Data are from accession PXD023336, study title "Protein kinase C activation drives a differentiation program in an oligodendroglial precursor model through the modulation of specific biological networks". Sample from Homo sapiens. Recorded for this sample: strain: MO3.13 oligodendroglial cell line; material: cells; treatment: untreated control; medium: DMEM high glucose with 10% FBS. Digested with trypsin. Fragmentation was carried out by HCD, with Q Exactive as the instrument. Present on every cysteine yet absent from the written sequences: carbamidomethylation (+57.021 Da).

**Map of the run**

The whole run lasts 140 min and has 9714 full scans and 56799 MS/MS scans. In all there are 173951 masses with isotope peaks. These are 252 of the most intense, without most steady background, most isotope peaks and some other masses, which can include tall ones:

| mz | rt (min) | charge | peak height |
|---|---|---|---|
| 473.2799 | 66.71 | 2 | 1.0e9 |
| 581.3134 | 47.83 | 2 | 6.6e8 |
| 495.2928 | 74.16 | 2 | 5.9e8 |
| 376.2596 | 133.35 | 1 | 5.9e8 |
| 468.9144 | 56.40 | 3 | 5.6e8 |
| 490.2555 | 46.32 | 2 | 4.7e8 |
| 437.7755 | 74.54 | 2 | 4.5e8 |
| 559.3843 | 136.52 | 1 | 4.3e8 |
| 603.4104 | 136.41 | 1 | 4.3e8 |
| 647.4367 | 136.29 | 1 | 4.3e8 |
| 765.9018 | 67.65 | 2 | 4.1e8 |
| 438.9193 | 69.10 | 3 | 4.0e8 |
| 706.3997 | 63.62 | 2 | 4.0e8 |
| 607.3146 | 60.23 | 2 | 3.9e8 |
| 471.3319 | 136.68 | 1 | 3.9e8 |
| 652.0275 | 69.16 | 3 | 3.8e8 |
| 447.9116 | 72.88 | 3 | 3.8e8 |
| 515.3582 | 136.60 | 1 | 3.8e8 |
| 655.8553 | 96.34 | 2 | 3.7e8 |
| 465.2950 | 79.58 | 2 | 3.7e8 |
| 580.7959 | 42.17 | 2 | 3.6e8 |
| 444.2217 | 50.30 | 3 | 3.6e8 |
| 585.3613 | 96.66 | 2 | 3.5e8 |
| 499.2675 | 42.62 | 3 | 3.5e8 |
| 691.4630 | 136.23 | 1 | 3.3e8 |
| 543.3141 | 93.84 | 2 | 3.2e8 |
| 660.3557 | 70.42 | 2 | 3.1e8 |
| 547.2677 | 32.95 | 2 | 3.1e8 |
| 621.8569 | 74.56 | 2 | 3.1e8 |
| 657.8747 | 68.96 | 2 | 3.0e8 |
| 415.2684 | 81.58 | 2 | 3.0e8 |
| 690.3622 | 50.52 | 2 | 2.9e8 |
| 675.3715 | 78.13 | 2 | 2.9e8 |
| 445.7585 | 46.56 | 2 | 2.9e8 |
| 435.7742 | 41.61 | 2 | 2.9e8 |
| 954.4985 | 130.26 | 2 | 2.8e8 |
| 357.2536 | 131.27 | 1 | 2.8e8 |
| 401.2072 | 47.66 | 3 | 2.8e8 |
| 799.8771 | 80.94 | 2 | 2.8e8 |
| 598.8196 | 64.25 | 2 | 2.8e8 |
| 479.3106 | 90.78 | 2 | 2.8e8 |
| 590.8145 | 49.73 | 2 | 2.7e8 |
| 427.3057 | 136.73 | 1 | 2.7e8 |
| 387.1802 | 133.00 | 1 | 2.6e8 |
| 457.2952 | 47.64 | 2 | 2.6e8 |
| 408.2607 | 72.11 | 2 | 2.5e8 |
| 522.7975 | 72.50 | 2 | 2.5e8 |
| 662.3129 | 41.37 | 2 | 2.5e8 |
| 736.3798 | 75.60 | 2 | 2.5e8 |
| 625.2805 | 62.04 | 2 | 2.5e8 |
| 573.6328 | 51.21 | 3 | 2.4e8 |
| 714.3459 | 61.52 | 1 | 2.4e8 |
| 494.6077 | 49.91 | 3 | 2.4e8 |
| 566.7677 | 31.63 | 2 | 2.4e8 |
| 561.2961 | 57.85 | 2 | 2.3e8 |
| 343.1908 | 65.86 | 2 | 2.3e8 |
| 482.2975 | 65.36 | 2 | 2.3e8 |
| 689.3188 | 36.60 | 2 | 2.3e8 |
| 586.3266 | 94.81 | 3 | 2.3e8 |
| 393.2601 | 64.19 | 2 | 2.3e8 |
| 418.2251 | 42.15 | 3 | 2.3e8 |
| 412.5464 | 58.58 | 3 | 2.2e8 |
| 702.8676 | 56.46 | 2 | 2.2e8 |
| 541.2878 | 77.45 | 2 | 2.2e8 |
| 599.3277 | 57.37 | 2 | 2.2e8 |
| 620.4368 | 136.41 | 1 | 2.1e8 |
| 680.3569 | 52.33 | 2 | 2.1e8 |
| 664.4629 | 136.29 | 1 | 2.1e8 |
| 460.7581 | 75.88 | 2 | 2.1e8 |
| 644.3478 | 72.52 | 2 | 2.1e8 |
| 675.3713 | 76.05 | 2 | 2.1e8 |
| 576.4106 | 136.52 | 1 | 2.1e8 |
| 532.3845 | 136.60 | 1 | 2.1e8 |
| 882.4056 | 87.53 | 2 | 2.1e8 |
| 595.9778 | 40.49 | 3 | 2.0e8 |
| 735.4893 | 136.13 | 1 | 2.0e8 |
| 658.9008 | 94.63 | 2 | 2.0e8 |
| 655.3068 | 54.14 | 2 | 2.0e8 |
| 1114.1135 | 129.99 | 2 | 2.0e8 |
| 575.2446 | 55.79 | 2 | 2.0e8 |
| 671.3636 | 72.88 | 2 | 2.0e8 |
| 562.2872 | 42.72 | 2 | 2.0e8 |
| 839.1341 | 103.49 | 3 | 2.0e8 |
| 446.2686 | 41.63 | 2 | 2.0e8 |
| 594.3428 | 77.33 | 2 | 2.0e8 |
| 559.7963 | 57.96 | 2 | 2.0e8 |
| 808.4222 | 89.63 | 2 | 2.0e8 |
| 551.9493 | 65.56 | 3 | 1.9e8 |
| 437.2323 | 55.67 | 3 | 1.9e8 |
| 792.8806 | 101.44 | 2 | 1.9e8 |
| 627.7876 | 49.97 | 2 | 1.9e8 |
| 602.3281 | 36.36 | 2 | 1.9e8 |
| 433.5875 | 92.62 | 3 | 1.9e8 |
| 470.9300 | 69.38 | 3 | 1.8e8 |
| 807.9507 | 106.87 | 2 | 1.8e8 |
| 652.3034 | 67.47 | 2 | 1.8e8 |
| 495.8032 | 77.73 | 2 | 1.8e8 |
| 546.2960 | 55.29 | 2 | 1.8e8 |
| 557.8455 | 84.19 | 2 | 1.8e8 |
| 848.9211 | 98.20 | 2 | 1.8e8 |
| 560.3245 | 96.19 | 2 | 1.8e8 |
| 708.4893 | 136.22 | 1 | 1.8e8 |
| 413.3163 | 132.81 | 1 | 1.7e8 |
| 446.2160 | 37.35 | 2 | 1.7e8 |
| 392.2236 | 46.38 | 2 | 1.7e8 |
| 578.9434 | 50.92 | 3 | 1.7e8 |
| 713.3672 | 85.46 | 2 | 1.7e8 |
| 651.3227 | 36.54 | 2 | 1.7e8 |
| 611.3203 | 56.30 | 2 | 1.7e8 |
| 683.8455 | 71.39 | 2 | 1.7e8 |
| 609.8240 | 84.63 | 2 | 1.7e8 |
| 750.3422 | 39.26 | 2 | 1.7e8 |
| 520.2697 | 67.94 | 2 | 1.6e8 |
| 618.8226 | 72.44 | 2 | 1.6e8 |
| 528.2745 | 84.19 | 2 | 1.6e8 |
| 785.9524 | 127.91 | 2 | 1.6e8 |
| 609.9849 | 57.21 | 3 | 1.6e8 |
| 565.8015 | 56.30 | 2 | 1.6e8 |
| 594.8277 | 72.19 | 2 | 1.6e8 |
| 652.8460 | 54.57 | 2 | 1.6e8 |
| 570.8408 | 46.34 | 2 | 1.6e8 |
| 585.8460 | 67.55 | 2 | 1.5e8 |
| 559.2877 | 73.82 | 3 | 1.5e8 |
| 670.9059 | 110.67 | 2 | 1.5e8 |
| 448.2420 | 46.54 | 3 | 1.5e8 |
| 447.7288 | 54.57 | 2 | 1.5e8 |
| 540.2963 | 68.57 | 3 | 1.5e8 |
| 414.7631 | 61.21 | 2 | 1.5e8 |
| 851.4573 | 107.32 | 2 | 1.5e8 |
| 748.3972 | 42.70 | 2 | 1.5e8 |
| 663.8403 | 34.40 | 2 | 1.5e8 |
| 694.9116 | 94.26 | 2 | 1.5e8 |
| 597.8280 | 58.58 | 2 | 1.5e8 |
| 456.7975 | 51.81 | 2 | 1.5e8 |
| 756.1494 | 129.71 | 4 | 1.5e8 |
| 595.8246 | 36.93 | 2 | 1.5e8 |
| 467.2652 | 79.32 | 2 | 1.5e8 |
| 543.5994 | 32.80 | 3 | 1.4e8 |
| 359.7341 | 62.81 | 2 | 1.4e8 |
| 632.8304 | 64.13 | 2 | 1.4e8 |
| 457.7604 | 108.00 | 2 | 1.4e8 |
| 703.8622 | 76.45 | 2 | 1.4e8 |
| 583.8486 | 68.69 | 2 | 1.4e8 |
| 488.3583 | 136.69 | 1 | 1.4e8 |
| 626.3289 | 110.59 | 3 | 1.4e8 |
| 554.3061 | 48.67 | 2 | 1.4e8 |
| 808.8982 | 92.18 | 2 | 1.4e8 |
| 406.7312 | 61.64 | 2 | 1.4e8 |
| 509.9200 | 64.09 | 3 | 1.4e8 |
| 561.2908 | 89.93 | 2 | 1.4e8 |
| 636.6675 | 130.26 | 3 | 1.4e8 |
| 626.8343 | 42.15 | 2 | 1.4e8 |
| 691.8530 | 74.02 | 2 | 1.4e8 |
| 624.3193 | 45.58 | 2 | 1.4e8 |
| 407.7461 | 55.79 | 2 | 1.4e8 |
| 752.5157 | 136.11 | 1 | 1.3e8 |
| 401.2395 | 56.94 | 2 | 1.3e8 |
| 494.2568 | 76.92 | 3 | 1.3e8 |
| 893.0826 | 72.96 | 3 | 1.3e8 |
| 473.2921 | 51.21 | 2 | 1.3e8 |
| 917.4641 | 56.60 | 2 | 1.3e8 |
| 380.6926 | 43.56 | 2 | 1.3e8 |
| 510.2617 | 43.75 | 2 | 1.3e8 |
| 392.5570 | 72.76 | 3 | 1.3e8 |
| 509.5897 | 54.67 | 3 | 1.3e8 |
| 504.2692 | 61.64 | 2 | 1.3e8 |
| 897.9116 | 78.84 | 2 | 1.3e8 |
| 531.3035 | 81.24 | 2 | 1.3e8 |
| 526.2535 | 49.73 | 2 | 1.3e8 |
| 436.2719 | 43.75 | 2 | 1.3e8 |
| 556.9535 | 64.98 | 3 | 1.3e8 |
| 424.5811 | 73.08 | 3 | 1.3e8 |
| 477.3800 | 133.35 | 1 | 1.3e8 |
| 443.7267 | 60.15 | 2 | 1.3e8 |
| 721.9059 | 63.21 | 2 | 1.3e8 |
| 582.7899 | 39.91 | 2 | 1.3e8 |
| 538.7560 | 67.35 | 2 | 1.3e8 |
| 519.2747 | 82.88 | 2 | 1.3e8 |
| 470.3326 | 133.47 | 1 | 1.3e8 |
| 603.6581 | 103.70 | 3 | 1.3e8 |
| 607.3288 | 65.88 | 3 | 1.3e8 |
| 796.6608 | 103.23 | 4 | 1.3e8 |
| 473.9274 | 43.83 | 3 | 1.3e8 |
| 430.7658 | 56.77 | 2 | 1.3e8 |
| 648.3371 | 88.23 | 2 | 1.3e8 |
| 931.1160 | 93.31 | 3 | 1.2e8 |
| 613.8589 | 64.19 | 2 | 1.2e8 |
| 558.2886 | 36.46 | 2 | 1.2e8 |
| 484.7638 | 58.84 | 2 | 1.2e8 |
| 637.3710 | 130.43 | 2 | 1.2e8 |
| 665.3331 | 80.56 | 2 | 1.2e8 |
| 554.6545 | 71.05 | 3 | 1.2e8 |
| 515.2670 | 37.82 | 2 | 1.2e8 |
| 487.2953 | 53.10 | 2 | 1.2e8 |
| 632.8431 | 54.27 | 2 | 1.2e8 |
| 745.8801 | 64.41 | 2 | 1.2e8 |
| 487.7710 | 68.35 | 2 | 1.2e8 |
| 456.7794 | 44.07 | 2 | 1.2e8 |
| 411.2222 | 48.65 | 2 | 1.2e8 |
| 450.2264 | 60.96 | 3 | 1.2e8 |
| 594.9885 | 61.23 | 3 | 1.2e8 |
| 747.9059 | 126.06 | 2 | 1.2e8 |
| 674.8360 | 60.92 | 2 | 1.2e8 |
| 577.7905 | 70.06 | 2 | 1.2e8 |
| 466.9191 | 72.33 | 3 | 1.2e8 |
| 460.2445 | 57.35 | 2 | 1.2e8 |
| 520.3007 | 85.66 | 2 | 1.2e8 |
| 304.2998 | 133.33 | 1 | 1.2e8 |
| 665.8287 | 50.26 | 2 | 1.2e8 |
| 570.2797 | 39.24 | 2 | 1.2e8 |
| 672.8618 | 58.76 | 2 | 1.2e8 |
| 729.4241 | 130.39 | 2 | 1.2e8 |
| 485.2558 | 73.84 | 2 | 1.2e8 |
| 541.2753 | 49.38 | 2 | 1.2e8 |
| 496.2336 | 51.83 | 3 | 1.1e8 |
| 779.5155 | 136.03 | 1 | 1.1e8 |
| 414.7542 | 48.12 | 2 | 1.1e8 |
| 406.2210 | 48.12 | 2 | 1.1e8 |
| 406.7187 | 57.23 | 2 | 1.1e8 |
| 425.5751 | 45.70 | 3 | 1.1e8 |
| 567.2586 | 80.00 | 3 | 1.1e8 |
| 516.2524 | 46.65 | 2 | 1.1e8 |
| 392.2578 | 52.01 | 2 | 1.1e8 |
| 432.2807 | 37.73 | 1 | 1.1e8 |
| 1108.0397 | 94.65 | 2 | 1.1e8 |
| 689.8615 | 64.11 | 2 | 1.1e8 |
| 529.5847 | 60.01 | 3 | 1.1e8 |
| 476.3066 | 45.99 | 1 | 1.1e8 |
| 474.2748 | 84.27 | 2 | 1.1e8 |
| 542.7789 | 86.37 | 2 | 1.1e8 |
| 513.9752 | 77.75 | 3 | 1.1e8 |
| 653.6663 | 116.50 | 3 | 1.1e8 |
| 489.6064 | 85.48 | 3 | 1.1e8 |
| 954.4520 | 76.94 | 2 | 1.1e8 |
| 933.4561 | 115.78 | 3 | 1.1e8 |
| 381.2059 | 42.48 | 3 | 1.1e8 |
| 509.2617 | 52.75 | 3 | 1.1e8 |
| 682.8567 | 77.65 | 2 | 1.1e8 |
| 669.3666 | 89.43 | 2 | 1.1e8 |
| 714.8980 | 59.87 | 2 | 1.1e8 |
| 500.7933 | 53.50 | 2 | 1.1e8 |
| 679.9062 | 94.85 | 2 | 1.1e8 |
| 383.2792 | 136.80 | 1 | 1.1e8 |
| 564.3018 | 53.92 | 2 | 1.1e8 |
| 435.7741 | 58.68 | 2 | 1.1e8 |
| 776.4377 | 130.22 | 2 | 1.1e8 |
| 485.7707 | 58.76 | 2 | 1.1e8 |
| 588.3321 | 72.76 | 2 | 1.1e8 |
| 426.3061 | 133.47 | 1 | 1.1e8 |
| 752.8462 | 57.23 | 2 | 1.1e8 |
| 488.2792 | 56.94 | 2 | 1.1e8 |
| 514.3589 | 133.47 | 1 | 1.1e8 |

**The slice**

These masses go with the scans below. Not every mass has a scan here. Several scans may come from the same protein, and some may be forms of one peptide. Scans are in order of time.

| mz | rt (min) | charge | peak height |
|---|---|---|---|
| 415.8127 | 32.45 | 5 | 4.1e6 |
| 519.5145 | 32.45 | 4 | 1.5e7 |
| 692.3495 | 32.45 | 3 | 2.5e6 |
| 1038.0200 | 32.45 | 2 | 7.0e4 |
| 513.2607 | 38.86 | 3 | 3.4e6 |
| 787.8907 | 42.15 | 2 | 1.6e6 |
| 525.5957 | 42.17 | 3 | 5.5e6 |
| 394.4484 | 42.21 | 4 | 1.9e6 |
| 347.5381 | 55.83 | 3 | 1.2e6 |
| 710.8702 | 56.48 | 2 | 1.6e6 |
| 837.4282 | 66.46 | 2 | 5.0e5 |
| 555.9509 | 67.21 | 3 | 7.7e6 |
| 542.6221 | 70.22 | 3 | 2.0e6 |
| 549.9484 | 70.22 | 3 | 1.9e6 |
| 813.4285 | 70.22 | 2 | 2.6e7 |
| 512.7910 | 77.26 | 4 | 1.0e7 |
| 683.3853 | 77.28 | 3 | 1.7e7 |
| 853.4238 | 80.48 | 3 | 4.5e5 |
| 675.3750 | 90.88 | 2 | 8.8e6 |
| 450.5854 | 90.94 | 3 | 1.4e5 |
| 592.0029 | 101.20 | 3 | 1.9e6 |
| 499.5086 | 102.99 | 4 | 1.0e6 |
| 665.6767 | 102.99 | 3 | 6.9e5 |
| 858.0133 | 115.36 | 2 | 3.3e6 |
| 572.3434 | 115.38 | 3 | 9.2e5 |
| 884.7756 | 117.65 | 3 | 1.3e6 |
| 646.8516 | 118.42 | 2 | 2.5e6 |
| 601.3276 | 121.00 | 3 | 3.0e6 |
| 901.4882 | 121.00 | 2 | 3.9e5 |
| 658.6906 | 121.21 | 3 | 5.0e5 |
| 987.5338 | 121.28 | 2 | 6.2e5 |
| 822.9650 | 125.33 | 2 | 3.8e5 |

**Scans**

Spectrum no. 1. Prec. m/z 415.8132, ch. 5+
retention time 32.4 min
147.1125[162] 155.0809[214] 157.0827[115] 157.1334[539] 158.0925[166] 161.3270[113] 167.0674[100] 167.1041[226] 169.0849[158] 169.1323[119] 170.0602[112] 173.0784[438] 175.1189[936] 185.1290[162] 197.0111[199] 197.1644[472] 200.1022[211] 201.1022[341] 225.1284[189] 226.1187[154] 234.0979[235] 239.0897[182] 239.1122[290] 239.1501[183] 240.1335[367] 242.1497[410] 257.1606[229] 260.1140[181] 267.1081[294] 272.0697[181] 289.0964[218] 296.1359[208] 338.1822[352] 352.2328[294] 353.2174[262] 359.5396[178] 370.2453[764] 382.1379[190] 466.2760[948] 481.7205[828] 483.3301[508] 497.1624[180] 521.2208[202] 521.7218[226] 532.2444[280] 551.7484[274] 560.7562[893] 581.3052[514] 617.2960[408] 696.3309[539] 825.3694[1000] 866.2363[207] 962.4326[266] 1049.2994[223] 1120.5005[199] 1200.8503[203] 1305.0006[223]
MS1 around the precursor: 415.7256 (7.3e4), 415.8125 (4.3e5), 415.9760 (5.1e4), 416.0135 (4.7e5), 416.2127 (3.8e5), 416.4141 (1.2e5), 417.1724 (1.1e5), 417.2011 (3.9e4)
Identified fragments:
175.1189 y1 +R
338.1822 y2 +Y
466.2760 y3 +K
581.3052 y4 +D
696.3309 y5 +D
825.3694 y6 +E
962.4326 y7 +H
481.7205 y7²⁺
532.2444 y8²⁺ +T
1120.5005 y9 +G
560.7562 y9²⁺
617.2960 y10²⁺ +I
257.1606 b2 +KQ
370.2453 b3 +L
483.3301 b4 +L
158.0925 y1-NH3
225.1284 y3-NH3²⁺
551.7484 y9-H2O²⁺
239.1501 b2-H2O
240.1335 b2-NH3
352.2328 b3-H2O
353.2174 b3-NH3
157.1334 AI-CO internal
185.1290 AI internal
200.1022 GAA internal
239.1122 TH internal
242.1497 QL internal
267.1081 HE internal
289.0964 CGA internal
296.1359 GTH internal
382.1379 HED internal
497.1624 HEDD internal
Top candidate: KQLLCGAAIGTHEDDKYR
Probability correct: 99%
Protein: Inosine-5'-monophosphate dehydrogenase 2 (IMPDH2, P12268)

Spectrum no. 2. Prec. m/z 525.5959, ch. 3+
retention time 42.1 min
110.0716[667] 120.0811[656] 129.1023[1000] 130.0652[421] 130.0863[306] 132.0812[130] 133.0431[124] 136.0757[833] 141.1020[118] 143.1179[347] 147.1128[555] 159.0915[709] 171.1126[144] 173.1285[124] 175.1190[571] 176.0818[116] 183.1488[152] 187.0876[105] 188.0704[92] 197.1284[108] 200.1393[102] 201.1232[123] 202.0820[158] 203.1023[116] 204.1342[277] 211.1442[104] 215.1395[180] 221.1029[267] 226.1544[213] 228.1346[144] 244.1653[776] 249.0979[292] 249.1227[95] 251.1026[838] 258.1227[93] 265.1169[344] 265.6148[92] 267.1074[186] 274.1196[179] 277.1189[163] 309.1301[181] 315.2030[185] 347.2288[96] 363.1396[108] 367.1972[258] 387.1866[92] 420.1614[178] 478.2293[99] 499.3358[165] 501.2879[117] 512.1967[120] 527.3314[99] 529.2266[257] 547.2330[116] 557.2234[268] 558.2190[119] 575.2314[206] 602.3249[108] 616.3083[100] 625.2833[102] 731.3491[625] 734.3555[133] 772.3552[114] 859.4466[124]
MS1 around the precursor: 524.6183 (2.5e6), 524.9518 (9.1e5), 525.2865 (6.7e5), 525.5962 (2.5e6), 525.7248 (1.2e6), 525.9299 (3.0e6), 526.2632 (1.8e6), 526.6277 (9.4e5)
Identified fragments:
147.1128 y1 +K
244.1653 y2 +P
315.2030 y3 +A
616.3083 y5 +DW
267.1074 b2 +EH
575.2314 b5 +NGH
129.1023 y1-H2O
130.0863 y1-NH3
226.1544 y2-H2O
249.0979 b2-H2O
363.1396 b3-H2O
420.1614 b4-H2O
557.2234 b5-H2O
547.2330 a5
309.1301 HNG internal
387.1866 TGID internal
110.0716 imm H
159.0915 imm W
Top candidate: EHNGHITGIDWAPK
Probability correct: 99%
Protein: Actin-related protein 2/3 complex subunit 1A (ARPC1A, Q92747)

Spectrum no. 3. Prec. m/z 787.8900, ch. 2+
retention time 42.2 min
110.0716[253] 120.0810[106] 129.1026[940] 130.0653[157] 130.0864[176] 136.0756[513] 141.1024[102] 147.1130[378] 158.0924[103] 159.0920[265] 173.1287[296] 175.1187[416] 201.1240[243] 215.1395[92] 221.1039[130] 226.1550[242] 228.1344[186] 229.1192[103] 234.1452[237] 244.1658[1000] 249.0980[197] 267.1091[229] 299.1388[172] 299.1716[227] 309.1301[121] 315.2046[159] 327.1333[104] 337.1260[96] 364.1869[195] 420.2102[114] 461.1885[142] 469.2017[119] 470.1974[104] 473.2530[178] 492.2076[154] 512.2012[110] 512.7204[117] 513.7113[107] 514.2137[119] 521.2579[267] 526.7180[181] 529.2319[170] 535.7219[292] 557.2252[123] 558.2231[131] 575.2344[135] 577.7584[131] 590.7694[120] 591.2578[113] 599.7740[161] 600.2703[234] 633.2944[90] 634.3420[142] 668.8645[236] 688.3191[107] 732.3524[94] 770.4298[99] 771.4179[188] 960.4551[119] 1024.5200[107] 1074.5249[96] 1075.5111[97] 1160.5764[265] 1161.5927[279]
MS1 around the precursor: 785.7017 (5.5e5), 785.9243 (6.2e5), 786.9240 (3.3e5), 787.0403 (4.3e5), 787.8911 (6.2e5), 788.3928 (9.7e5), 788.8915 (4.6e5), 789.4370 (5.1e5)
Same neutral mass as scan 2, at another charge and at about the same time. Shared peaks include scan 2's b2, b5, y1, y2 and y3.
Identified fragments:
147.1130 y1 +K
244.1658 y2 +P
315.2046 y3 +A
267.1091 b2 +EH
575.2344 b5 +NGH
688.3191 b6 +I
129.1026 y1-H2O
130.0864 y1-NH3
226.1550 y2-H2O
249.0980 b2-H2O
557.2252 b5-H2O
309.1301 HNG internal
110.0716 imm H
159.0920 imm W
Top candidate: EHNGHITGIDWAPK
Probability correct: 90%
Protein: Actin-related protein 2/3 complex subunit 1A (ARPC1A, Q92747)

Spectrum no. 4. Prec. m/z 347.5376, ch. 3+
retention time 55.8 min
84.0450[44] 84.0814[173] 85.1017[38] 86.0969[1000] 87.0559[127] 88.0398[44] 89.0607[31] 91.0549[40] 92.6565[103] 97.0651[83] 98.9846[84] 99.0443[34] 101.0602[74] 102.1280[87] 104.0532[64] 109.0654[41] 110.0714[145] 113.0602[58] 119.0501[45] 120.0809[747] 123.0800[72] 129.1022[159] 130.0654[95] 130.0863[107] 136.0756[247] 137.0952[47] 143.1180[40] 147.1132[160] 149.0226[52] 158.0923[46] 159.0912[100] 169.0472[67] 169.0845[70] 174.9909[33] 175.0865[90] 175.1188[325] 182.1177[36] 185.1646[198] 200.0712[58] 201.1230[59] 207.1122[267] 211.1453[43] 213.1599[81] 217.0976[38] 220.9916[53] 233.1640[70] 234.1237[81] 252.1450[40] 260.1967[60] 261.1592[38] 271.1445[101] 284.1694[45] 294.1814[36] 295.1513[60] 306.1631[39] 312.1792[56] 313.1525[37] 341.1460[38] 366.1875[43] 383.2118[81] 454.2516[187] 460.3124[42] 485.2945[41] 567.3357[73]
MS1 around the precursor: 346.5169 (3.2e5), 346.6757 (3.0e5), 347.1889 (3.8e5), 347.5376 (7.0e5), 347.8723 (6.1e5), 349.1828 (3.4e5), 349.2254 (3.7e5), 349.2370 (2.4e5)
Identified fragments:
175.1188 y1 +R
312.1792 y2 +H
383.2118 y3 +A
454.2516 y4 +A
567.3357 y5 +L
284.1694 y5²⁺
158.0923 y1-NH3
295.1513 y2-NH3
366.1875 y3-NH3
87.0559 a1
234.1237 a2
185.1646 LV-CO internal
213.1599 LV internal
233.1640 FL-CO internal
261.1592 FL internal
86.0969 imm L/I
110.0714 imm H
120.0809 imm F
Top candidate: NFLVLAAHR
Probability correct: 99%
Protein: Ubiquitin-like modifier-activating enzyme ATG7 (ATG7, O95352)

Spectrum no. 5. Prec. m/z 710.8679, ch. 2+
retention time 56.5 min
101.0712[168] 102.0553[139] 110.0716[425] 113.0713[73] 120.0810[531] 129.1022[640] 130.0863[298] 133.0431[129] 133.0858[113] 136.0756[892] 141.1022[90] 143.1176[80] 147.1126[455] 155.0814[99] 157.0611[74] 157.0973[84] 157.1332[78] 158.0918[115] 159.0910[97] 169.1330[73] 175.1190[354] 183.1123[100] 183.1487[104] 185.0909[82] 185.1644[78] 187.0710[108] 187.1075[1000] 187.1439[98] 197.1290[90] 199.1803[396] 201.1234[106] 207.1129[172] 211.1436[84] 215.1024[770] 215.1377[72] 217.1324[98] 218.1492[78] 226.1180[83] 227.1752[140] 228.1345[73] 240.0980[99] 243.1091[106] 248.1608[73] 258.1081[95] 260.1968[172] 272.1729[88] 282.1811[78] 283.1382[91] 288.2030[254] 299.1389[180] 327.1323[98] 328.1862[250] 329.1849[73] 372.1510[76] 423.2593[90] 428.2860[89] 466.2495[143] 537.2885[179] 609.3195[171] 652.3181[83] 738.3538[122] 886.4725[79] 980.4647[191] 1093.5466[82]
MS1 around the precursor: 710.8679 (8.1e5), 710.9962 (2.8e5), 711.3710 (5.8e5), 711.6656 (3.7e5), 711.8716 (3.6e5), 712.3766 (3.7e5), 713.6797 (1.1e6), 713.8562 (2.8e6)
Identified fragments:
147.1126 y1 +K
260.1968 y2 +I
423.2593 y3 +Y
609.3195 y5 +GE
980.4647 y8 +NQE
1093.5466 y9 +I
215.1024 b2 +DV
328.1862 b3 +I
129.1022 y1-H2O
130.0863 y1-NH3
187.1075 a2
372.1510 NQE internal
101.0712 imm Q
102.0553 imm E
136.0756 imm Y
Top candidate: DVIINQEGEYIK
Probability correct: 99%
Protein: Echinoderm microtubule-associated protein-like 4 (EML4, Q9HC35)

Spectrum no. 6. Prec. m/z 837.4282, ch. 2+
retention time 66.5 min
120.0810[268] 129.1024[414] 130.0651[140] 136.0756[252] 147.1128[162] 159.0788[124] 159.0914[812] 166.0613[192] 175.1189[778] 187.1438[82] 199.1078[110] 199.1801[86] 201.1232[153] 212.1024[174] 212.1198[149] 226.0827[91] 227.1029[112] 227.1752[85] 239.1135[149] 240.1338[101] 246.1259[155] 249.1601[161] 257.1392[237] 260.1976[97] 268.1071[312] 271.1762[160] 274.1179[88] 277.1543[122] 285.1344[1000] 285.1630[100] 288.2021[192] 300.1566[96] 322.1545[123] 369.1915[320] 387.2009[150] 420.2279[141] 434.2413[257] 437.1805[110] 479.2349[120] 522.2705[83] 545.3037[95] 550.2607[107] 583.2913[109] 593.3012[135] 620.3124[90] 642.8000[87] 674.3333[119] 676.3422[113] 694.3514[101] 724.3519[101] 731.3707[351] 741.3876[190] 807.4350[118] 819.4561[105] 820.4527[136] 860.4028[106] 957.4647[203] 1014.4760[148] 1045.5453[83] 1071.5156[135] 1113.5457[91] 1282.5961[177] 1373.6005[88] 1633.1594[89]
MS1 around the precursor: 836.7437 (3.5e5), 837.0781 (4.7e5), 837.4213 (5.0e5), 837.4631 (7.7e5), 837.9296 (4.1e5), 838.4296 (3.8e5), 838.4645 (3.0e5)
Identified fragments:
147.1128 y1 +K
260.1976 y2 +L
420.2279 y3 +C
583.2913 y4 +Y
285.1344 b2 +FH
129.1024 y1-H2O
257.1392 a2
120.0810 imm F
136.0756 imm Y
Top candidate: FHTGLVDAHLYCLK
Probability correct: 90%
Protein: Translation initiation factor eIF2B subunit gamma (EIF2B3, Q9NR50)
Likely co-fragmented peptide: KIDAAQNWLADPNGGPEGEEQIR, 3+, precursor 836.74. Ions: y1 175.1189, y2 288.2021, y4 545.3037, y6 731.3707, b7 741.3876, y8 957.4647, y12 1282.5961

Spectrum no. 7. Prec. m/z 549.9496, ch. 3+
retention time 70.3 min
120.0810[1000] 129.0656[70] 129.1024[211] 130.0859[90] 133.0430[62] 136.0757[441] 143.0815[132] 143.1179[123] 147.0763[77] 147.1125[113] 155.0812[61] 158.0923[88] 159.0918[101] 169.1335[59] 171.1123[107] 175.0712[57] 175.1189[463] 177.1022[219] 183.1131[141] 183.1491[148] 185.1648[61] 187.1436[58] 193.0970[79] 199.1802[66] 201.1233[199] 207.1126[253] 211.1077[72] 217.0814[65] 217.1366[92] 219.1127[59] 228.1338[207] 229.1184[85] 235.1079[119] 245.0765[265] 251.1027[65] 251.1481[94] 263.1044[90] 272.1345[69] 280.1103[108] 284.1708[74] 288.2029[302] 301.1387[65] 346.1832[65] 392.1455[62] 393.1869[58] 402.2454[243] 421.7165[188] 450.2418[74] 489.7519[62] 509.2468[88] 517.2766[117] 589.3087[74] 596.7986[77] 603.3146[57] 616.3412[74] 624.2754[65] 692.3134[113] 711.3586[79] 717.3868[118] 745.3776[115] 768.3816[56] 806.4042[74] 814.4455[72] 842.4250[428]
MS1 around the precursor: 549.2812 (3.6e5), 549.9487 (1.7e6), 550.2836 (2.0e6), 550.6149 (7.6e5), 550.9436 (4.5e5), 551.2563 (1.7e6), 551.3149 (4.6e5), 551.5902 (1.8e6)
Identified fragments:
175.1189 y1 +R
402.2454 y3 +LN
517.2766 y4 +D
616.3412 y5 +V
717.3868 y6 +T
814.4455 y7 +P
596.7986 y11²⁺
228.1338 b2 +LN
158.0923 y1-NH3
272.1345 y2-NH3
211.1077 b2-NH3
Top candidate: LNVEVDAAPTVDLNR plus a sodium ion in place of a proton (+21.982 Da), site not determined
Probability correct: 90%

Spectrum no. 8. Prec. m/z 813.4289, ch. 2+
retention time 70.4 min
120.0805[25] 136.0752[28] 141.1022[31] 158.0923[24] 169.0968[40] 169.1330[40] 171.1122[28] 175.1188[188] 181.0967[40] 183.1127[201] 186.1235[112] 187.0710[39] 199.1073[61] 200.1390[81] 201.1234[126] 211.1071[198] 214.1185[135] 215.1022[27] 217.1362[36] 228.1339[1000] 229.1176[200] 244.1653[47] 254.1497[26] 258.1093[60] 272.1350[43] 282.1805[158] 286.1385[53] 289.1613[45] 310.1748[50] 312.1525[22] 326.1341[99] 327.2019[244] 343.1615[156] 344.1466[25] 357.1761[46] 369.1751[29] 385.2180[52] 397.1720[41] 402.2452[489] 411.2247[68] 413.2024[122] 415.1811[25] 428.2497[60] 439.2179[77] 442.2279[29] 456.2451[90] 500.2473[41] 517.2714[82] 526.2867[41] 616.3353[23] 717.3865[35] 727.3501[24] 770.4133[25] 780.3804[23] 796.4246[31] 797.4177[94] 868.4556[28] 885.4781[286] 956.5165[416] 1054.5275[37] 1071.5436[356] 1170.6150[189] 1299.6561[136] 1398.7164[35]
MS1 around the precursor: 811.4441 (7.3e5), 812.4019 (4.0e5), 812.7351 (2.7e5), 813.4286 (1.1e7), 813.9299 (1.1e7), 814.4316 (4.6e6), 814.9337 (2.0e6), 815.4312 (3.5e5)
Against scan 7, this peptide measures about 21.98 Da lighter. Shared peaks include scan 7's b2, y1, y3, y4, y5 and y6.
Identified fragments:
175.1188 y1 +R
289.1613 y2 +N
402.2452 y3 +L
517.2714 y4 +D
616.3353 y5 +V
717.3865 y6 +T
885.4781 y8 +AP
956.5165 y9 +A
1071.5436 y10 +D
1170.6150 y11 +V
1299.6561 y12 +E
1398.7164 y13 +V
228.1339 b2 +LN
327.2019 b3 +V
456.2451 b4 +E
158.0923 y1-NH3
272.1350 y2-NH3
385.2180 y3-NH3
500.2473 y4-NH3
796.4246 y7-H2O
797.4177 y7-NH3
868.4556 y8-NH3
211.1071 b2-NH3
310.1748 b3-NH3
439.2179 b4-NH3
200.1390 a2
428.2497 a4
141.1022 AP-CO internal
169.0968 AP internal
171.1122 PT-CO internal
181.0967 PT-H2O internal
183.1127 TV-H2O internal
186.1235 NV-CO internal
187.0710 DA internal
199.1073 PT internal
201.1234 TV internal
214.1185 NV internal
215.1022 VD internal
229.1176 VE internal
258.1093 DAA internal
286.1385 VDA internal
326.1341 EVD-H2O internal
343.1615 NVE internal
344.1466 EVD internal
357.1761 VDAA internal
413.2024 PTVD internal
415.1811 EVDA internal
442.2279 NVEV internal
526.2867 PTVDL internal
Top candidate: LNVEVDAAPTVDLNR
Probability correct: 99%

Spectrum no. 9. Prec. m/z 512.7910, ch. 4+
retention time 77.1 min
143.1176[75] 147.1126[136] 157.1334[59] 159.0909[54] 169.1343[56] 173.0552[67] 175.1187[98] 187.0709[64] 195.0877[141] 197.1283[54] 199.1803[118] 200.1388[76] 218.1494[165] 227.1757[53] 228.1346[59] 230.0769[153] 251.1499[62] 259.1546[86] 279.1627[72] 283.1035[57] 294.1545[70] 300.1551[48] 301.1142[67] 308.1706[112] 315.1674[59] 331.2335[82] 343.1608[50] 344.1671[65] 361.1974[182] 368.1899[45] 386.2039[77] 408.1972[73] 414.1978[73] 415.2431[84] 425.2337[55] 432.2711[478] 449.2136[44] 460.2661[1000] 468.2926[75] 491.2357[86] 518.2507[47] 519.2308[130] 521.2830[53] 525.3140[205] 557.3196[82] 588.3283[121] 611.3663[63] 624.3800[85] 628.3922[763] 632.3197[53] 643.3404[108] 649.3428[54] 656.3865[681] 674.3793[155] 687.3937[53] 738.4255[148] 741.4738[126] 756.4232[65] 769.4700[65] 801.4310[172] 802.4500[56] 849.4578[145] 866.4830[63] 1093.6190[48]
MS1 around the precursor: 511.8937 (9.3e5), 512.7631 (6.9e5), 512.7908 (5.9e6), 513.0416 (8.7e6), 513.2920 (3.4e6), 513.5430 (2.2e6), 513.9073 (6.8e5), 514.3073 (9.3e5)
Identified fragments:
147.1126 y1 +K
218.1494 y2 +A
331.2335 y3 +I
468.2926 y4 +H
525.3140 y5 +G
624.3800 y6 +V
738.4255 y7 +N
866.4830 y8 +Q
1093.6190 y11 +GGI
361.1974 b3 +RFG
460.2661 b4 +V
557.3196 b5 +P
279.1627 b5²⁺
656.3865 b6 +V
769.4700 b7 +I
200.1388 y2-H2O
849.4578 y8-NH3
425.2337 y8-NH3²⁺
344.1671 b3-NH3
432.2711 a4
628.3922 a6
741.4738 a7
169.1343 VP-CO internal
173.0552 DG internal
187.0709 AD internal
195.0877 GH internal
197.1283 VP internal
228.1346 GGI internal
230.0769 DGG internal
251.1499 HI internal
294.1545 VGH internal
300.1551 IAD internal
301.1142 ADGG internal
308.1706 GHI internal
343.1608 DGGI internal
408.1972 NVGH internal
Top candidate: RFGVPVIADGGIQNVGHIAK
Probability correct: 99%
Protein: Inosine-5'-monophosphate dehydrogenase 2 (IMPDH2, P12268)

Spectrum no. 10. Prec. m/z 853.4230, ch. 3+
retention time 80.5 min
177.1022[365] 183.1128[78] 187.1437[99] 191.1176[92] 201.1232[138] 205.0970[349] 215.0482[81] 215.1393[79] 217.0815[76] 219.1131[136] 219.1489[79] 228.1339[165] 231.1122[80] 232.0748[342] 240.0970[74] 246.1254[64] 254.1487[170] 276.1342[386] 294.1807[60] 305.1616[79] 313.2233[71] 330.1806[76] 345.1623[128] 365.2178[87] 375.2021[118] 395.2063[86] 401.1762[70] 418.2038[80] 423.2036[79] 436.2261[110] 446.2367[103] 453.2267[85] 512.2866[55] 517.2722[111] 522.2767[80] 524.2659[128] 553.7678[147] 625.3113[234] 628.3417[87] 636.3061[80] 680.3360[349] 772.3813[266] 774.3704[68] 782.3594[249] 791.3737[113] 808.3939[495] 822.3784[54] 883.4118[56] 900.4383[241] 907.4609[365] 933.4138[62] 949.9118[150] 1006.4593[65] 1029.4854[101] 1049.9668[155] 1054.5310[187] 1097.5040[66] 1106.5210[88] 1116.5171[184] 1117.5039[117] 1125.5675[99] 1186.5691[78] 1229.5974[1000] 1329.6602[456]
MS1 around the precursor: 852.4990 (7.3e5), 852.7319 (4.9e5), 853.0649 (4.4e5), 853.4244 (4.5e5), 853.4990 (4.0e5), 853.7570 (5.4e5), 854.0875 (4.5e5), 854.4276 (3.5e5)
Identified fragments:
907.4609 y17²⁺
436.2261 b9²⁺
808.3939 b17²⁺
791.3737 y15-NH3²⁺
Top candidate: AATEALGEKSPDSATVSGYDIMKSK picked at isotope +2
Probability correct: 25%
Other candidates: DTANWLEINPDTGAISTRAELDR (prob. 10%)
More than one sequence is compatible with the scan.
Protein: Myosin phosphatase Rho-interacting protein (MPRIP, Q6WCQ1), if the peptide is right

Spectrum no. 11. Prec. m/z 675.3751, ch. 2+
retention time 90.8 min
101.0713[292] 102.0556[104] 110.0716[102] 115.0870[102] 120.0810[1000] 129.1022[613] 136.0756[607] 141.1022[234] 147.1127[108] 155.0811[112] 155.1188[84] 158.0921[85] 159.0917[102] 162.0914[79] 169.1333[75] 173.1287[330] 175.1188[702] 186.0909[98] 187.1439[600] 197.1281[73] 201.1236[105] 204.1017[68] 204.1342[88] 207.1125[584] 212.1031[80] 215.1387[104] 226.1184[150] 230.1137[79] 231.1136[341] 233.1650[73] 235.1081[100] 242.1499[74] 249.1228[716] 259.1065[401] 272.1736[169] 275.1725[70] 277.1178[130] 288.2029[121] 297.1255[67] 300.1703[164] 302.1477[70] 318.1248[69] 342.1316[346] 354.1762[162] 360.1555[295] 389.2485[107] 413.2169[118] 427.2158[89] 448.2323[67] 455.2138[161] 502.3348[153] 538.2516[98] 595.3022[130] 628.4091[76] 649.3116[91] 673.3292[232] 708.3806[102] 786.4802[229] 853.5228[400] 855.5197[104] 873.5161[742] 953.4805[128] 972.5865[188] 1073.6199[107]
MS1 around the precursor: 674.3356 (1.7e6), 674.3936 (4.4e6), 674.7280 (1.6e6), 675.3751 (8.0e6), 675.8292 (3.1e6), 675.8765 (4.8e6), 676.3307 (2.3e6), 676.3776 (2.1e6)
Identified fragments:
175.1188 y1 +R
288.2029 y2 +I
389.2485 y3 +T
502.3348 y4 +L
786.4802 y7 +GNI
873.5161 y8 +S
972.5865 y9 +V
1073.6199 y10 +T
277.1178 b2 +EF
158.0921 y1-NH3
259.1065 b2-H2O
360.1555 b3-H2O
102.0556 a1
249.1228 a2
120.0810 imm F
Top candidate: EFTVSGNILTIR
Probability correct: 99%
Protein: Cancer/testis antigen 1 (CTAG1A, P78358)
Likely co-fragmented peptide: SFYGSTLFLCR, 2+, precursor 675.83. Ions: b2 235.1081, y3 448.2323, y4 595.3022, y5 708.3806, y8 953.4805

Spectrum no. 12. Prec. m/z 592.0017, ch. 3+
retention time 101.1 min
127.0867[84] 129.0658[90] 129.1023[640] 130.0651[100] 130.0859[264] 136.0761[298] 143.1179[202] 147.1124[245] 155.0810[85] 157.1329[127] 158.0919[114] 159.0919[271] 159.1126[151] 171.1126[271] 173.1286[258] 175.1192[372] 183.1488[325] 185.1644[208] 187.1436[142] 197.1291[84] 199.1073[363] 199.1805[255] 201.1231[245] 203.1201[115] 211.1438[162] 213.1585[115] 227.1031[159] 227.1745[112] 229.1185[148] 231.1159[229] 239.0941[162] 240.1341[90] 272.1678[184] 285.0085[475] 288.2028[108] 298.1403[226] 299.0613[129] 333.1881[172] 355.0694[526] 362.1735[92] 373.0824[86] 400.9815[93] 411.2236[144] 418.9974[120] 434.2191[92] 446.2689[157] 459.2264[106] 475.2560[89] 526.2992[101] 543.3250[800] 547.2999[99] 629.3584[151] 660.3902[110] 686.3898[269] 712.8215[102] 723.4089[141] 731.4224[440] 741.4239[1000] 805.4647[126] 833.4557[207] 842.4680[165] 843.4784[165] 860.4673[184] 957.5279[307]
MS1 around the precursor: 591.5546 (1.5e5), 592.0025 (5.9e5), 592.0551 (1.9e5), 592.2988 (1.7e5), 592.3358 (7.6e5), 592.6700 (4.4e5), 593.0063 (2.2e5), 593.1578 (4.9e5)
Identified fragments:
175.1192 y1 +R
333.1881 y3 +GT
446.2689 y4 +L
543.3250 y5 +P
272.1678 y5²⁺
741.4239 y7 +PT
842.4680 y8 +T
686.3898 b6
833.4557 b7 +F
158.0919 y1-NH3
526.2992 y5-NH3
723.4089 y7-H2O
211.1438 b2-NH3
805.4647 a7
362.1735 DFV internal
459.2264 MVLD internal
475.2560 VLDF internal
843.4784 y8+i
Top candidate: KVMVLDFVTPTPLGTR
Probability correct: 99%
Protein: Thioredoxin reductase 1, cytoplasmic (TXNRD1, Q16881)

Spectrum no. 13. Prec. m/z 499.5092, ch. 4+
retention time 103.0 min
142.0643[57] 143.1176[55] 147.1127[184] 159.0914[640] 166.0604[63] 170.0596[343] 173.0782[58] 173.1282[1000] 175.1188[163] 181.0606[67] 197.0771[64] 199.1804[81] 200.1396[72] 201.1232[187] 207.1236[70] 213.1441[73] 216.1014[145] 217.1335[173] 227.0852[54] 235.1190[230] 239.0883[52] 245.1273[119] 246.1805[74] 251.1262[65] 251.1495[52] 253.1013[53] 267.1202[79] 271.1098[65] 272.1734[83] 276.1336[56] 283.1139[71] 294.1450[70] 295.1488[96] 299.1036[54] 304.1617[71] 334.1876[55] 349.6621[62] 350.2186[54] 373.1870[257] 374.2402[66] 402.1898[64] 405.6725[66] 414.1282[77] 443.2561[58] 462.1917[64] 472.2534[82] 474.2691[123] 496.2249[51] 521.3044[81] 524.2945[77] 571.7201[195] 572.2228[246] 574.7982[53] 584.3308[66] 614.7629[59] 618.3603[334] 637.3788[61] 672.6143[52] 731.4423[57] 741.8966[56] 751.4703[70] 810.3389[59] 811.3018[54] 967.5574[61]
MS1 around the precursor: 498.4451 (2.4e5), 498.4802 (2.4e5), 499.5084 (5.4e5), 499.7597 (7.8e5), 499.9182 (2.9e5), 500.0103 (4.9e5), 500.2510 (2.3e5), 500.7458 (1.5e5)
Identified fragments:
147.1127 y1 +K
246.1805 y2 +V
374.2402 y3 +Q
521.3044 y4 +F
618.3603 y5 +P
731.4423 y6 +L
201.1232 b2 +SL
173.1282 a2
334.1876 PHV internal
350.2186 VHL internal
373.1870 PFQ internal
472.2534 PFQV internal
584.3308 PHVHL internal
159.0914 imm W
Top candidate: SLWEDYPHVHLPFQVK
Probability correct: 99%
Protein: Translocating chain-associated membrane protein 2 (TRAM2, Q15035)

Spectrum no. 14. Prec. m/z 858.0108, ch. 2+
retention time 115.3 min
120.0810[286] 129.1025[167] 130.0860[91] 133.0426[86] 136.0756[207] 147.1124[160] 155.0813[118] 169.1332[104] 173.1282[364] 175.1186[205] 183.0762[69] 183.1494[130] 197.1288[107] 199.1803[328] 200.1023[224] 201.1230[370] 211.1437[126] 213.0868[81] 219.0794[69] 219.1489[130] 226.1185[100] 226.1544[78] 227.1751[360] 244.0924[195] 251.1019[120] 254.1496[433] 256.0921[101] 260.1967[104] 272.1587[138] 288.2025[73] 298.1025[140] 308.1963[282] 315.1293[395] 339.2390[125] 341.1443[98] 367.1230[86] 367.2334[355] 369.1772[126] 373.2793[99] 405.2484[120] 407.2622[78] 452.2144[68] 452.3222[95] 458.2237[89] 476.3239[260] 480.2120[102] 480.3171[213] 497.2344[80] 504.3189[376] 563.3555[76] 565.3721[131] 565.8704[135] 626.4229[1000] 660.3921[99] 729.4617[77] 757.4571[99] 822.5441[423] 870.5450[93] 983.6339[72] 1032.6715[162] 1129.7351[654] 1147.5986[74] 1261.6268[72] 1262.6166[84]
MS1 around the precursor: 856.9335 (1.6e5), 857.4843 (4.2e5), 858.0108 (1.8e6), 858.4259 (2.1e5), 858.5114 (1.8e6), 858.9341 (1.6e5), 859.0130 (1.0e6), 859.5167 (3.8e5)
Identified fragments:
147.1124 y1 +K
260.1967 y2 +L
373.2793 y3 +L
626.4229 y6 +PGV
822.5441 y8 +PV
1032.6715 y10 +PL
1129.7351 y11 +P
565.3721 y11²⁺
201.1230 b2 +SL
272.1587 b3 +A
129.1025 y1-H2O
130.0860 y1-NH3
254.1496 b3-H2O
497.2344 b5-H2O
173.1282 a2
308.1963 PPL internal
315.1293 AQD internal
367.2334 PGVL internal
405.2484 PPLP internal
407.2622 PLPV internal
480.3171 PGVLL internal
504.3189 PPLPV internal
563.3555 PVPGVL internal
565.8704 y11²⁺+i
Top candidate: SLAQDAPPLPVPGVLLK
Probability correct: 99%
Protein: Cancer/testis antigen 1 (CTAG1A, P78358)

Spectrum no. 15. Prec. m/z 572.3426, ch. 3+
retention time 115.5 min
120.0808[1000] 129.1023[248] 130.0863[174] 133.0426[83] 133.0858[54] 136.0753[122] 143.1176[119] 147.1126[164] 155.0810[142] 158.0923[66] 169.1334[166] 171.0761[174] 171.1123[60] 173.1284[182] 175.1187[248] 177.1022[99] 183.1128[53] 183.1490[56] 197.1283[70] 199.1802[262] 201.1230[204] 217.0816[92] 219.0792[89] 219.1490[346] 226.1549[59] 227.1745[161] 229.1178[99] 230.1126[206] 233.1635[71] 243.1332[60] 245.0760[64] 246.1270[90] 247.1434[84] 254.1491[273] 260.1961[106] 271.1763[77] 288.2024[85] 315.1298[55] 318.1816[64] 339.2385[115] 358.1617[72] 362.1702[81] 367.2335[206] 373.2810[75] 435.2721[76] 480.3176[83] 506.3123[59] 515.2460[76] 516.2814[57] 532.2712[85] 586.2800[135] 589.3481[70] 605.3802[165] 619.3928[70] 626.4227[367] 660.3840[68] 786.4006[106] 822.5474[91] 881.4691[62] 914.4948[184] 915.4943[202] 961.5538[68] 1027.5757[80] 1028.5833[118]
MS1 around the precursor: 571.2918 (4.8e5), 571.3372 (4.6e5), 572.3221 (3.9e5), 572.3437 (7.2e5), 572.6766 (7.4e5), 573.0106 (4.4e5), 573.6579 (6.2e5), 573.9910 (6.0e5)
Same neutral mass as scan 14, at another charge and at about the same time. Shared peaks include scan 14's b2, y1, y2, y3, y6 and y8.
Identified fragments:
147.1126 y1 +K
260.1961 y2 +L
373.2810 y3 +L
626.4227 y6 +PGV
822.5474 y8 +PV
201.1230 b2 +SL
515.2460 b5 +AQD
586.2800 b6 +A
129.1023 y1-H2O
130.0863 y1-NH3
183.1128 b2-H2O
254.1491 b3-H2O
173.1284 a2
315.1298 AQD internal
367.2335 PGVL internal
480.3176 PGVLL internal
Top candidate: SLAQDAPPLPVPGVLLK
Probability correct: 99%
Protein: Cancer/testis antigen 1 (CTAG1A, P78358)

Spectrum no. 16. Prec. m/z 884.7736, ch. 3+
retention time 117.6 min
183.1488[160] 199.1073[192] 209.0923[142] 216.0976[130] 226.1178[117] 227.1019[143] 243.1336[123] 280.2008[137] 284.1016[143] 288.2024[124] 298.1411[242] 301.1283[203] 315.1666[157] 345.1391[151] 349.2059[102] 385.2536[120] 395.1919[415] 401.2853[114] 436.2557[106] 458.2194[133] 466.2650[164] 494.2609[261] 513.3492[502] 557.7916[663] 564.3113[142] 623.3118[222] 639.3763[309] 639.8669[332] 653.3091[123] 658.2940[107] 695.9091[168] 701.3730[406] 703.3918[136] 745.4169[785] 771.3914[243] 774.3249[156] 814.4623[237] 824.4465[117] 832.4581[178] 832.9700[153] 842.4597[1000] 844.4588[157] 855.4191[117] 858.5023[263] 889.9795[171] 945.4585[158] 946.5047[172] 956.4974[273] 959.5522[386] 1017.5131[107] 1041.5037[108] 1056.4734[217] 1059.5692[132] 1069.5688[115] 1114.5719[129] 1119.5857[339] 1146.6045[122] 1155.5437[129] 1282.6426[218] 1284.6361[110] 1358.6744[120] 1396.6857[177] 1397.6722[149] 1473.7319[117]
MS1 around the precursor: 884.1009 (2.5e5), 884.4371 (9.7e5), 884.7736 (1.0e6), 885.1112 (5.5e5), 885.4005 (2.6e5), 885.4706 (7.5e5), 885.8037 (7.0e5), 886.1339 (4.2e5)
Identified fragments:
288.2024 y2 +LR
401.2853 y3 +I
745.4169 y6 +SQE
858.5023 y7 +L
959.5522 y8 +T
1119.5857 y9 +C
1282.6426 y10 +Y
1397.6722 y11 +N[Deamidated]
1155.5437 y19²⁺
458.2194 b4
658.2940 b6 +AE
771.3914 b7 +L
315.1666 KDA internal
345.1391 SQE internal
Top candidate: VDKDAELVAQWN[Deamidated]YCTLSQEILR
Probability correct: 40%
Other candidates: VDKDAELVAQWNYCTLSQEILR picked at isotope +1 (prob. 35%); VDKDAELVAQ[Deamidated]WNYCTLSQEILR (prob. 20%)
Protein: Replication termination factor 2 (RTF2, Q9BY42)

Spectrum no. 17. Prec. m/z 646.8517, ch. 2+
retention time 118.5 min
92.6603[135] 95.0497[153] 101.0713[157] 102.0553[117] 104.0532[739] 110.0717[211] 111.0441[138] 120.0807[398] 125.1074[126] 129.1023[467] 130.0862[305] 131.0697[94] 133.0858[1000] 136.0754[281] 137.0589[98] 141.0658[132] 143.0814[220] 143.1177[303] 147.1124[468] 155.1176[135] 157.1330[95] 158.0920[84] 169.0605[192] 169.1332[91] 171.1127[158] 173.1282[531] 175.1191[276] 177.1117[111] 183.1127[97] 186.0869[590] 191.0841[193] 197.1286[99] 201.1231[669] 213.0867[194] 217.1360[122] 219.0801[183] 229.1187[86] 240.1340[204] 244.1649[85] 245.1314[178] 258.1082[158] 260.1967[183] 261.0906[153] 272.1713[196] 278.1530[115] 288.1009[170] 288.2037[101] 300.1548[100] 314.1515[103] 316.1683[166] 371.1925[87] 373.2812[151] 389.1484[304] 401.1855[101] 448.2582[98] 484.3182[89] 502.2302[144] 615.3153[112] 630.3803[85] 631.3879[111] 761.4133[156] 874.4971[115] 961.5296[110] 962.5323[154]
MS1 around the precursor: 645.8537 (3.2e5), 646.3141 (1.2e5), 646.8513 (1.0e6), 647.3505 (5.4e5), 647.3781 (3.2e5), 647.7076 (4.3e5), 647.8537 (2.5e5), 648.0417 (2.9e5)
Identified fragments:
147.1124 y1 +K
260.1967 y2 +L
373.2812 y3 +L
630.3803 y5 +EQ
761.4133 y6 +M
874.4971 y7 +L
961.5296 y8 +S
201.1231 b2 +LS
129.1023 y1-H2O
130.0862 y1-NH3
484.3182 y4-NH3
183.1127 b2-H2O
314.1515 b3-H2O
401.1855 b4-H2O
173.1282 a2
371.1925 EQL internal
389.1484 MEQ internal
502.2302 LMEQ internal
101.0713 imm Q
102.0553 imm E
104.0532 imm M
Top candidate: LSMSLMEQLLK
Probability correct: 99%
Protein: Nucleoporin NUP188 (NUP188, Q5SRE5)

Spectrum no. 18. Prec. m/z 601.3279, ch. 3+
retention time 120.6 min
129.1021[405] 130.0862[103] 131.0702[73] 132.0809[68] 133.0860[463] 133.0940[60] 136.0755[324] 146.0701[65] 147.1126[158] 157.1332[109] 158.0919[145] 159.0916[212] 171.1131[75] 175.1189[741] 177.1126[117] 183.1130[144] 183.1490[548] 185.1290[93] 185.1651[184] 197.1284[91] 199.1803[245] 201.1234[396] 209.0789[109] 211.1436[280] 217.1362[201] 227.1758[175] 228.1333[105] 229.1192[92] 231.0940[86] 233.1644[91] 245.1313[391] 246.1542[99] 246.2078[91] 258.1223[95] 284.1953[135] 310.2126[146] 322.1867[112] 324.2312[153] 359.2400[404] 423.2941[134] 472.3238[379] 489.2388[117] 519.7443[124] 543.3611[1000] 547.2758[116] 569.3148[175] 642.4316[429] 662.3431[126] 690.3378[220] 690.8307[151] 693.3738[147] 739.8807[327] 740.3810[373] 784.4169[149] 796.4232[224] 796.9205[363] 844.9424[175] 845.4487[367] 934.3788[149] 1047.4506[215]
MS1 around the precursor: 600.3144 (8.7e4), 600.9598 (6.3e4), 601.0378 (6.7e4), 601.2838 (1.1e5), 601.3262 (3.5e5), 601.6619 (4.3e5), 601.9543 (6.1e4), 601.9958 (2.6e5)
Identified fragments:
175.1189 y1 +R
246.1542 y2 +A
359.2400 y3 +I
472.3238 y4 +I
543.3611 y5 +A
642.4316 y6 +V
690.3378 y12²⁺
739.8807 y13²⁺ +V
796.4232 y14²⁺ +I
844.9424 y15²⁺ +P
211.1436 b2 +LP
324.2312 b3 +I
423.2941 b4 +V
1047.4506 b9
158.0919 y1-NH3
183.1490 a2
157.1332 AI-CO internal
171.1131 VA internal
185.1290 AI internal
199.1803 II-CO internal
227.1758 II internal
284.1953 LVA internal
310.2126 PIV internal
740.3810 y13²⁺+i
796.9205 y14²⁺+i
Top candidate: LPIVNEDDELVAIIAR, carrying a sodium ion in place of a proton (+21.982 Da) at an undetermined site
Probability correct: 90%
Protein: Inosine-5'-monophosphate dehydrogenase 2 (IMPDH2, P12268)

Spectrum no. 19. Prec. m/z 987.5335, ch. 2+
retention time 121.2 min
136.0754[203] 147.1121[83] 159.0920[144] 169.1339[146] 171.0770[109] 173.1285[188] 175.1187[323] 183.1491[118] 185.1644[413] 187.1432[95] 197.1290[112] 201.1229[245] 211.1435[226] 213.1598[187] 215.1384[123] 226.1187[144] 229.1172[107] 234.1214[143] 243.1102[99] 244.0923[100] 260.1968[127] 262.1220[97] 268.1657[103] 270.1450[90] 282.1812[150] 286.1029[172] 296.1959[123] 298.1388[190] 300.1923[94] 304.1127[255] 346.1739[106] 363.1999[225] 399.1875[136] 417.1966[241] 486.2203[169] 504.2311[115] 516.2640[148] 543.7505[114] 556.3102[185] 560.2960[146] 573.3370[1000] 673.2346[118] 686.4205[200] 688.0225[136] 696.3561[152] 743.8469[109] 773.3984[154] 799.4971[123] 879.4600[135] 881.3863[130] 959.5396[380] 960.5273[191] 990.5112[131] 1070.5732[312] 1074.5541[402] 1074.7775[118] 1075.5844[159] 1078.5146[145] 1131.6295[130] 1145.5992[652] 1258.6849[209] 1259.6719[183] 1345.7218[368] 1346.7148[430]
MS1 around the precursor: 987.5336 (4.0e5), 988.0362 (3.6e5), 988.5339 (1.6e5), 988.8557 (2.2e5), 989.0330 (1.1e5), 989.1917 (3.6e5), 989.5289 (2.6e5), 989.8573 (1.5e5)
Identified fragments:
175.1187 y1 +R
363.1999 y3 +TS
573.3370 y5 +PI
686.4205 y6 +L
799.4971 y7 +L
959.5396 y8 +C
1074.5541 y9 +D
1145.5992 y10 +A
1258.6849 y11 +I
1345.7218 y12 +S
213.1598 b2 +VI
300.1923 b3 +S
516.2640 b5 +TD
346.1739 y3-NH3
556.3102 y5-NH3
282.1812 b3-H2O
185.1644 a2
173.1285 IS-CO internal
183.1491 LP-CO internal
187.1432 IT-CO internal
197.1290 IT-H2O internal
201.1229 IS internal
211.1435 LP internal
215.1384 IT internal
229.1172 DL internal
286.1029 STD-H2O internal
304.1127 STD internal
417.1966 ISTD internal
1346.7148 y12+i
Top candidate: VISTDLSIADCLLPITSR
Probability correct: 99%
Protein: Nucleoporin NUP188 (NUP188, Q5SRE5)

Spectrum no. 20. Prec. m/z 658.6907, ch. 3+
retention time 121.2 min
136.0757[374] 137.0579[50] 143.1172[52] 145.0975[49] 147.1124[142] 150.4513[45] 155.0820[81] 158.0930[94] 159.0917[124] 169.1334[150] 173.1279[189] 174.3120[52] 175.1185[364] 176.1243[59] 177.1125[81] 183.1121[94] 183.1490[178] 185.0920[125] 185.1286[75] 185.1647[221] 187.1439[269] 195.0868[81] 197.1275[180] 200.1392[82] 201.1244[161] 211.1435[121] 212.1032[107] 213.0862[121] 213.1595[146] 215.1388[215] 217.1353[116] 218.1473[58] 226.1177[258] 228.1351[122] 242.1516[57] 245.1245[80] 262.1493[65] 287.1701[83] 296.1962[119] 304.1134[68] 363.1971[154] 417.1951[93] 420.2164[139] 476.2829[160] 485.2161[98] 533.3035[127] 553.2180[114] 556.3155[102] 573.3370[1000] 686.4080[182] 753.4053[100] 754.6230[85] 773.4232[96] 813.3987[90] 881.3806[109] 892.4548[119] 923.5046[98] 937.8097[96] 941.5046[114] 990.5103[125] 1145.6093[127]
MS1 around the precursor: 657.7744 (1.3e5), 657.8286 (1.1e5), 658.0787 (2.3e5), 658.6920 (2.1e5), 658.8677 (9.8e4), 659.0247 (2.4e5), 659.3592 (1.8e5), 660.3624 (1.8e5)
The same neutral mass as scan 19, at another charge and at about the same time. The peaks in common include that scan's b2, y1, y3, y5, y6 and y10.
Identified fragments:
175.1185 y1 +R
262.1493 y2 +S
363.1971 y3 +T
476.2829 y4 +I
573.3370 y5 +P
287.1701 y5²⁺
686.4080 y6 +L
1145.6093 y10
213.1595 b2 +VI
158.0930 y1-NH3
245.1245 y2-NH3
556.3155 y5-NH3
185.1647 a2
304.1134 STD internal
417.1951 ISTD internal
Top candidate: VISTDLSIADCLLPITSR
Probability correct: 90%
Protein: Nucleoporin NUP188 (NUP188, Q5SRE5)

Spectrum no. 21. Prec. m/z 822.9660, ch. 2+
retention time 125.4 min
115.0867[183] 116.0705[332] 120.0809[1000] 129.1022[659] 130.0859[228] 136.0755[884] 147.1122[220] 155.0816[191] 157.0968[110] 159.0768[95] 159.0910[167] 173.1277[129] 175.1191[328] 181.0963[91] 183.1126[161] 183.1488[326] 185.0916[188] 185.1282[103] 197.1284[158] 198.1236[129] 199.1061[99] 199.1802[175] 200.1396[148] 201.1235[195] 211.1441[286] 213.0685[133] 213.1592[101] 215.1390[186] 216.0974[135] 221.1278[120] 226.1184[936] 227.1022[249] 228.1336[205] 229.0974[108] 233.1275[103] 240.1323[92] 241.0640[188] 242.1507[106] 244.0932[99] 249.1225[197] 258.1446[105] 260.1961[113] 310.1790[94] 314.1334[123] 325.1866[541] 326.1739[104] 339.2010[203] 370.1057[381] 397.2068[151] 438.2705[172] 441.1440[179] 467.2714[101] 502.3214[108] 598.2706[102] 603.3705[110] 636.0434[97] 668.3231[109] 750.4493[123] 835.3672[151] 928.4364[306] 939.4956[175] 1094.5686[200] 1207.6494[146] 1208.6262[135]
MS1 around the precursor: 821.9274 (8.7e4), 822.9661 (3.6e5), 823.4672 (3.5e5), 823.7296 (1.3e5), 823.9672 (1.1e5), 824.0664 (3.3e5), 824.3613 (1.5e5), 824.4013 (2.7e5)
Identified fragments:
147.1122 y1 +K
260.1961 y2 +L
502.3214 y4 +EL
603.3705 y5 +T
1094.5686 y9
1207.6494 y10 +L
211.1441 b2 +IP
339.2010 b3 +Q
438.2705 b4 +V
129.1022 y1-H2O
130.0859 y1-NH3
183.1488 a2
325.1866 PQV internal
120.0809 imm F
Top candidate: IPQVLSQEFTELLK
Probability correct: 99%
Protein: Wee1-like protein kinase (WEE1, P30291)

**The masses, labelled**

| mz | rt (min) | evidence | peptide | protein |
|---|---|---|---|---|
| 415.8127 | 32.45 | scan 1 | KQLLCGAAIGTHEDDKYR | IMPDH2 |
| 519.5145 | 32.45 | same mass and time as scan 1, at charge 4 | KQLLCGAAIGTHEDDKYR | IMPDH2 |
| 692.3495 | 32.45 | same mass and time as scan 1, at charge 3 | KQLLCGAAIGTHEDDKYR | IMPDH2 |
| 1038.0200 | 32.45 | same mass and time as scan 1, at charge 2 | KQLLCGAAIGTHEDDKYR | IMPDH2 |
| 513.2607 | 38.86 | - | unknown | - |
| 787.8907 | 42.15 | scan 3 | EHNGHITGIDWAPK | ARPC1A |
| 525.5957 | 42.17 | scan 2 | EHNGHITGIDWAPK | ARPC1A |
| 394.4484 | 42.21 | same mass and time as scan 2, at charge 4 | EHNGHITGIDWAPK | ARPC1A |
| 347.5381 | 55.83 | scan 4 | NFLVLAAHR | ATG7 |
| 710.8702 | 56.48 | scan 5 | DVIINQEGEYIK | EML4 |
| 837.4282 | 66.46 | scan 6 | FHTGLVDAHLYCLK | EIF2B3 |
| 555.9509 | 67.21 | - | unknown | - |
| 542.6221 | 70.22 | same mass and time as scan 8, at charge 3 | LNVEVDAAPTVDLNR | - |
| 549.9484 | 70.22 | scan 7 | LNVEVDAAPTVDLNR, carrying a sodium ion in place of a proton (+21.982 Da) at an undetermined site | - |
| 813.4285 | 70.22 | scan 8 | LNVEVDAAPTVDLNR | - |
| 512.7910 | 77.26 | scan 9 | RFGVPVIADGGIQNVGHIAK | IMPDH2 |
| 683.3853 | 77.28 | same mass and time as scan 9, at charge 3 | RFGVPVIADGGIQNVGHIAK | IMPDH2 |
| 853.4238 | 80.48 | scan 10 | AATEALGEKSPDSATVSGYDIMKSK picked at isotope +2 (only a guess) | MPRIP, if the peptide is right |
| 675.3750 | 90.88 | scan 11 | EFTVSGNILTIR | CTAG1A |
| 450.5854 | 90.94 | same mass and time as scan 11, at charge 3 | EFTVSGNILTIR | CTAG1A |
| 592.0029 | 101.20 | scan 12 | KVMVLDFVTPTPLGTR | TXNRD1 |
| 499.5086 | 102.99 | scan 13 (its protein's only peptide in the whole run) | SLWEDYPHVHLPFQVK | TRAM2 (rests on one peptide) |
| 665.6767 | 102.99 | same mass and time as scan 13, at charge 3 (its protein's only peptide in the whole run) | SLWEDYPHVHLPFQVK | TRAM2 (rests on one peptide) |
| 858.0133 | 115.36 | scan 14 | SLAQDAPPLPVPGVLLK | CTAG1A |
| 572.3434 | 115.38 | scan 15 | SLAQDAPPLPVPGVLLK | CTAG1A |
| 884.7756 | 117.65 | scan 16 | VDKDAELVAQWN[Deamidated]YCTLSQEILR (modification uncertain) | RTF2 |
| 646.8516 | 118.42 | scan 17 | LSMSLMEQLLK | NUP188 |
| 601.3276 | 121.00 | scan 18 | LPIVNEDDELVAIIAR with a sodium ion in place of a proton (+21.982 Da); the site is not settled | IMPDH2 |
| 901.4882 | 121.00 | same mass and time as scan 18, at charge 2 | LPIVNEDDELVAIIAR + a sodium ion in place of a proton (+21.982 Da) (site open) | IMPDH2 |
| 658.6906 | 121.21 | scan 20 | VISTDLSIADCLLPITSR | NUP188 |
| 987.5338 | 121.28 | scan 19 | VISTDLSIADCLLPITSR | NUP188 |
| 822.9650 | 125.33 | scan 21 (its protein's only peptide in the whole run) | IPQVLSQEFTELLK | WEE1 (rests on one peptide) |

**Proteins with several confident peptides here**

- Scans 1, 9 and 18: 3 peptides of Inosine-5'-monophosphate dehydrogenase 2 (IMPDH2, P12268). These scans cover residues 209-224, 242-259 and 356-375 of its 514 residues.
- Scans 11, 14 and 15: 2 peptides of Cancer/testis antigen 1 (CTAG1A, P78358). These scans cover residues 108-136 of its 180 residues.
- Scans 17, 19 and 20: 2 peptides of Nucleoporin NUP188 (NUP188, Q5SRE5). These scans cover residues 575-592 and 1399-1409 of its 1749 residues.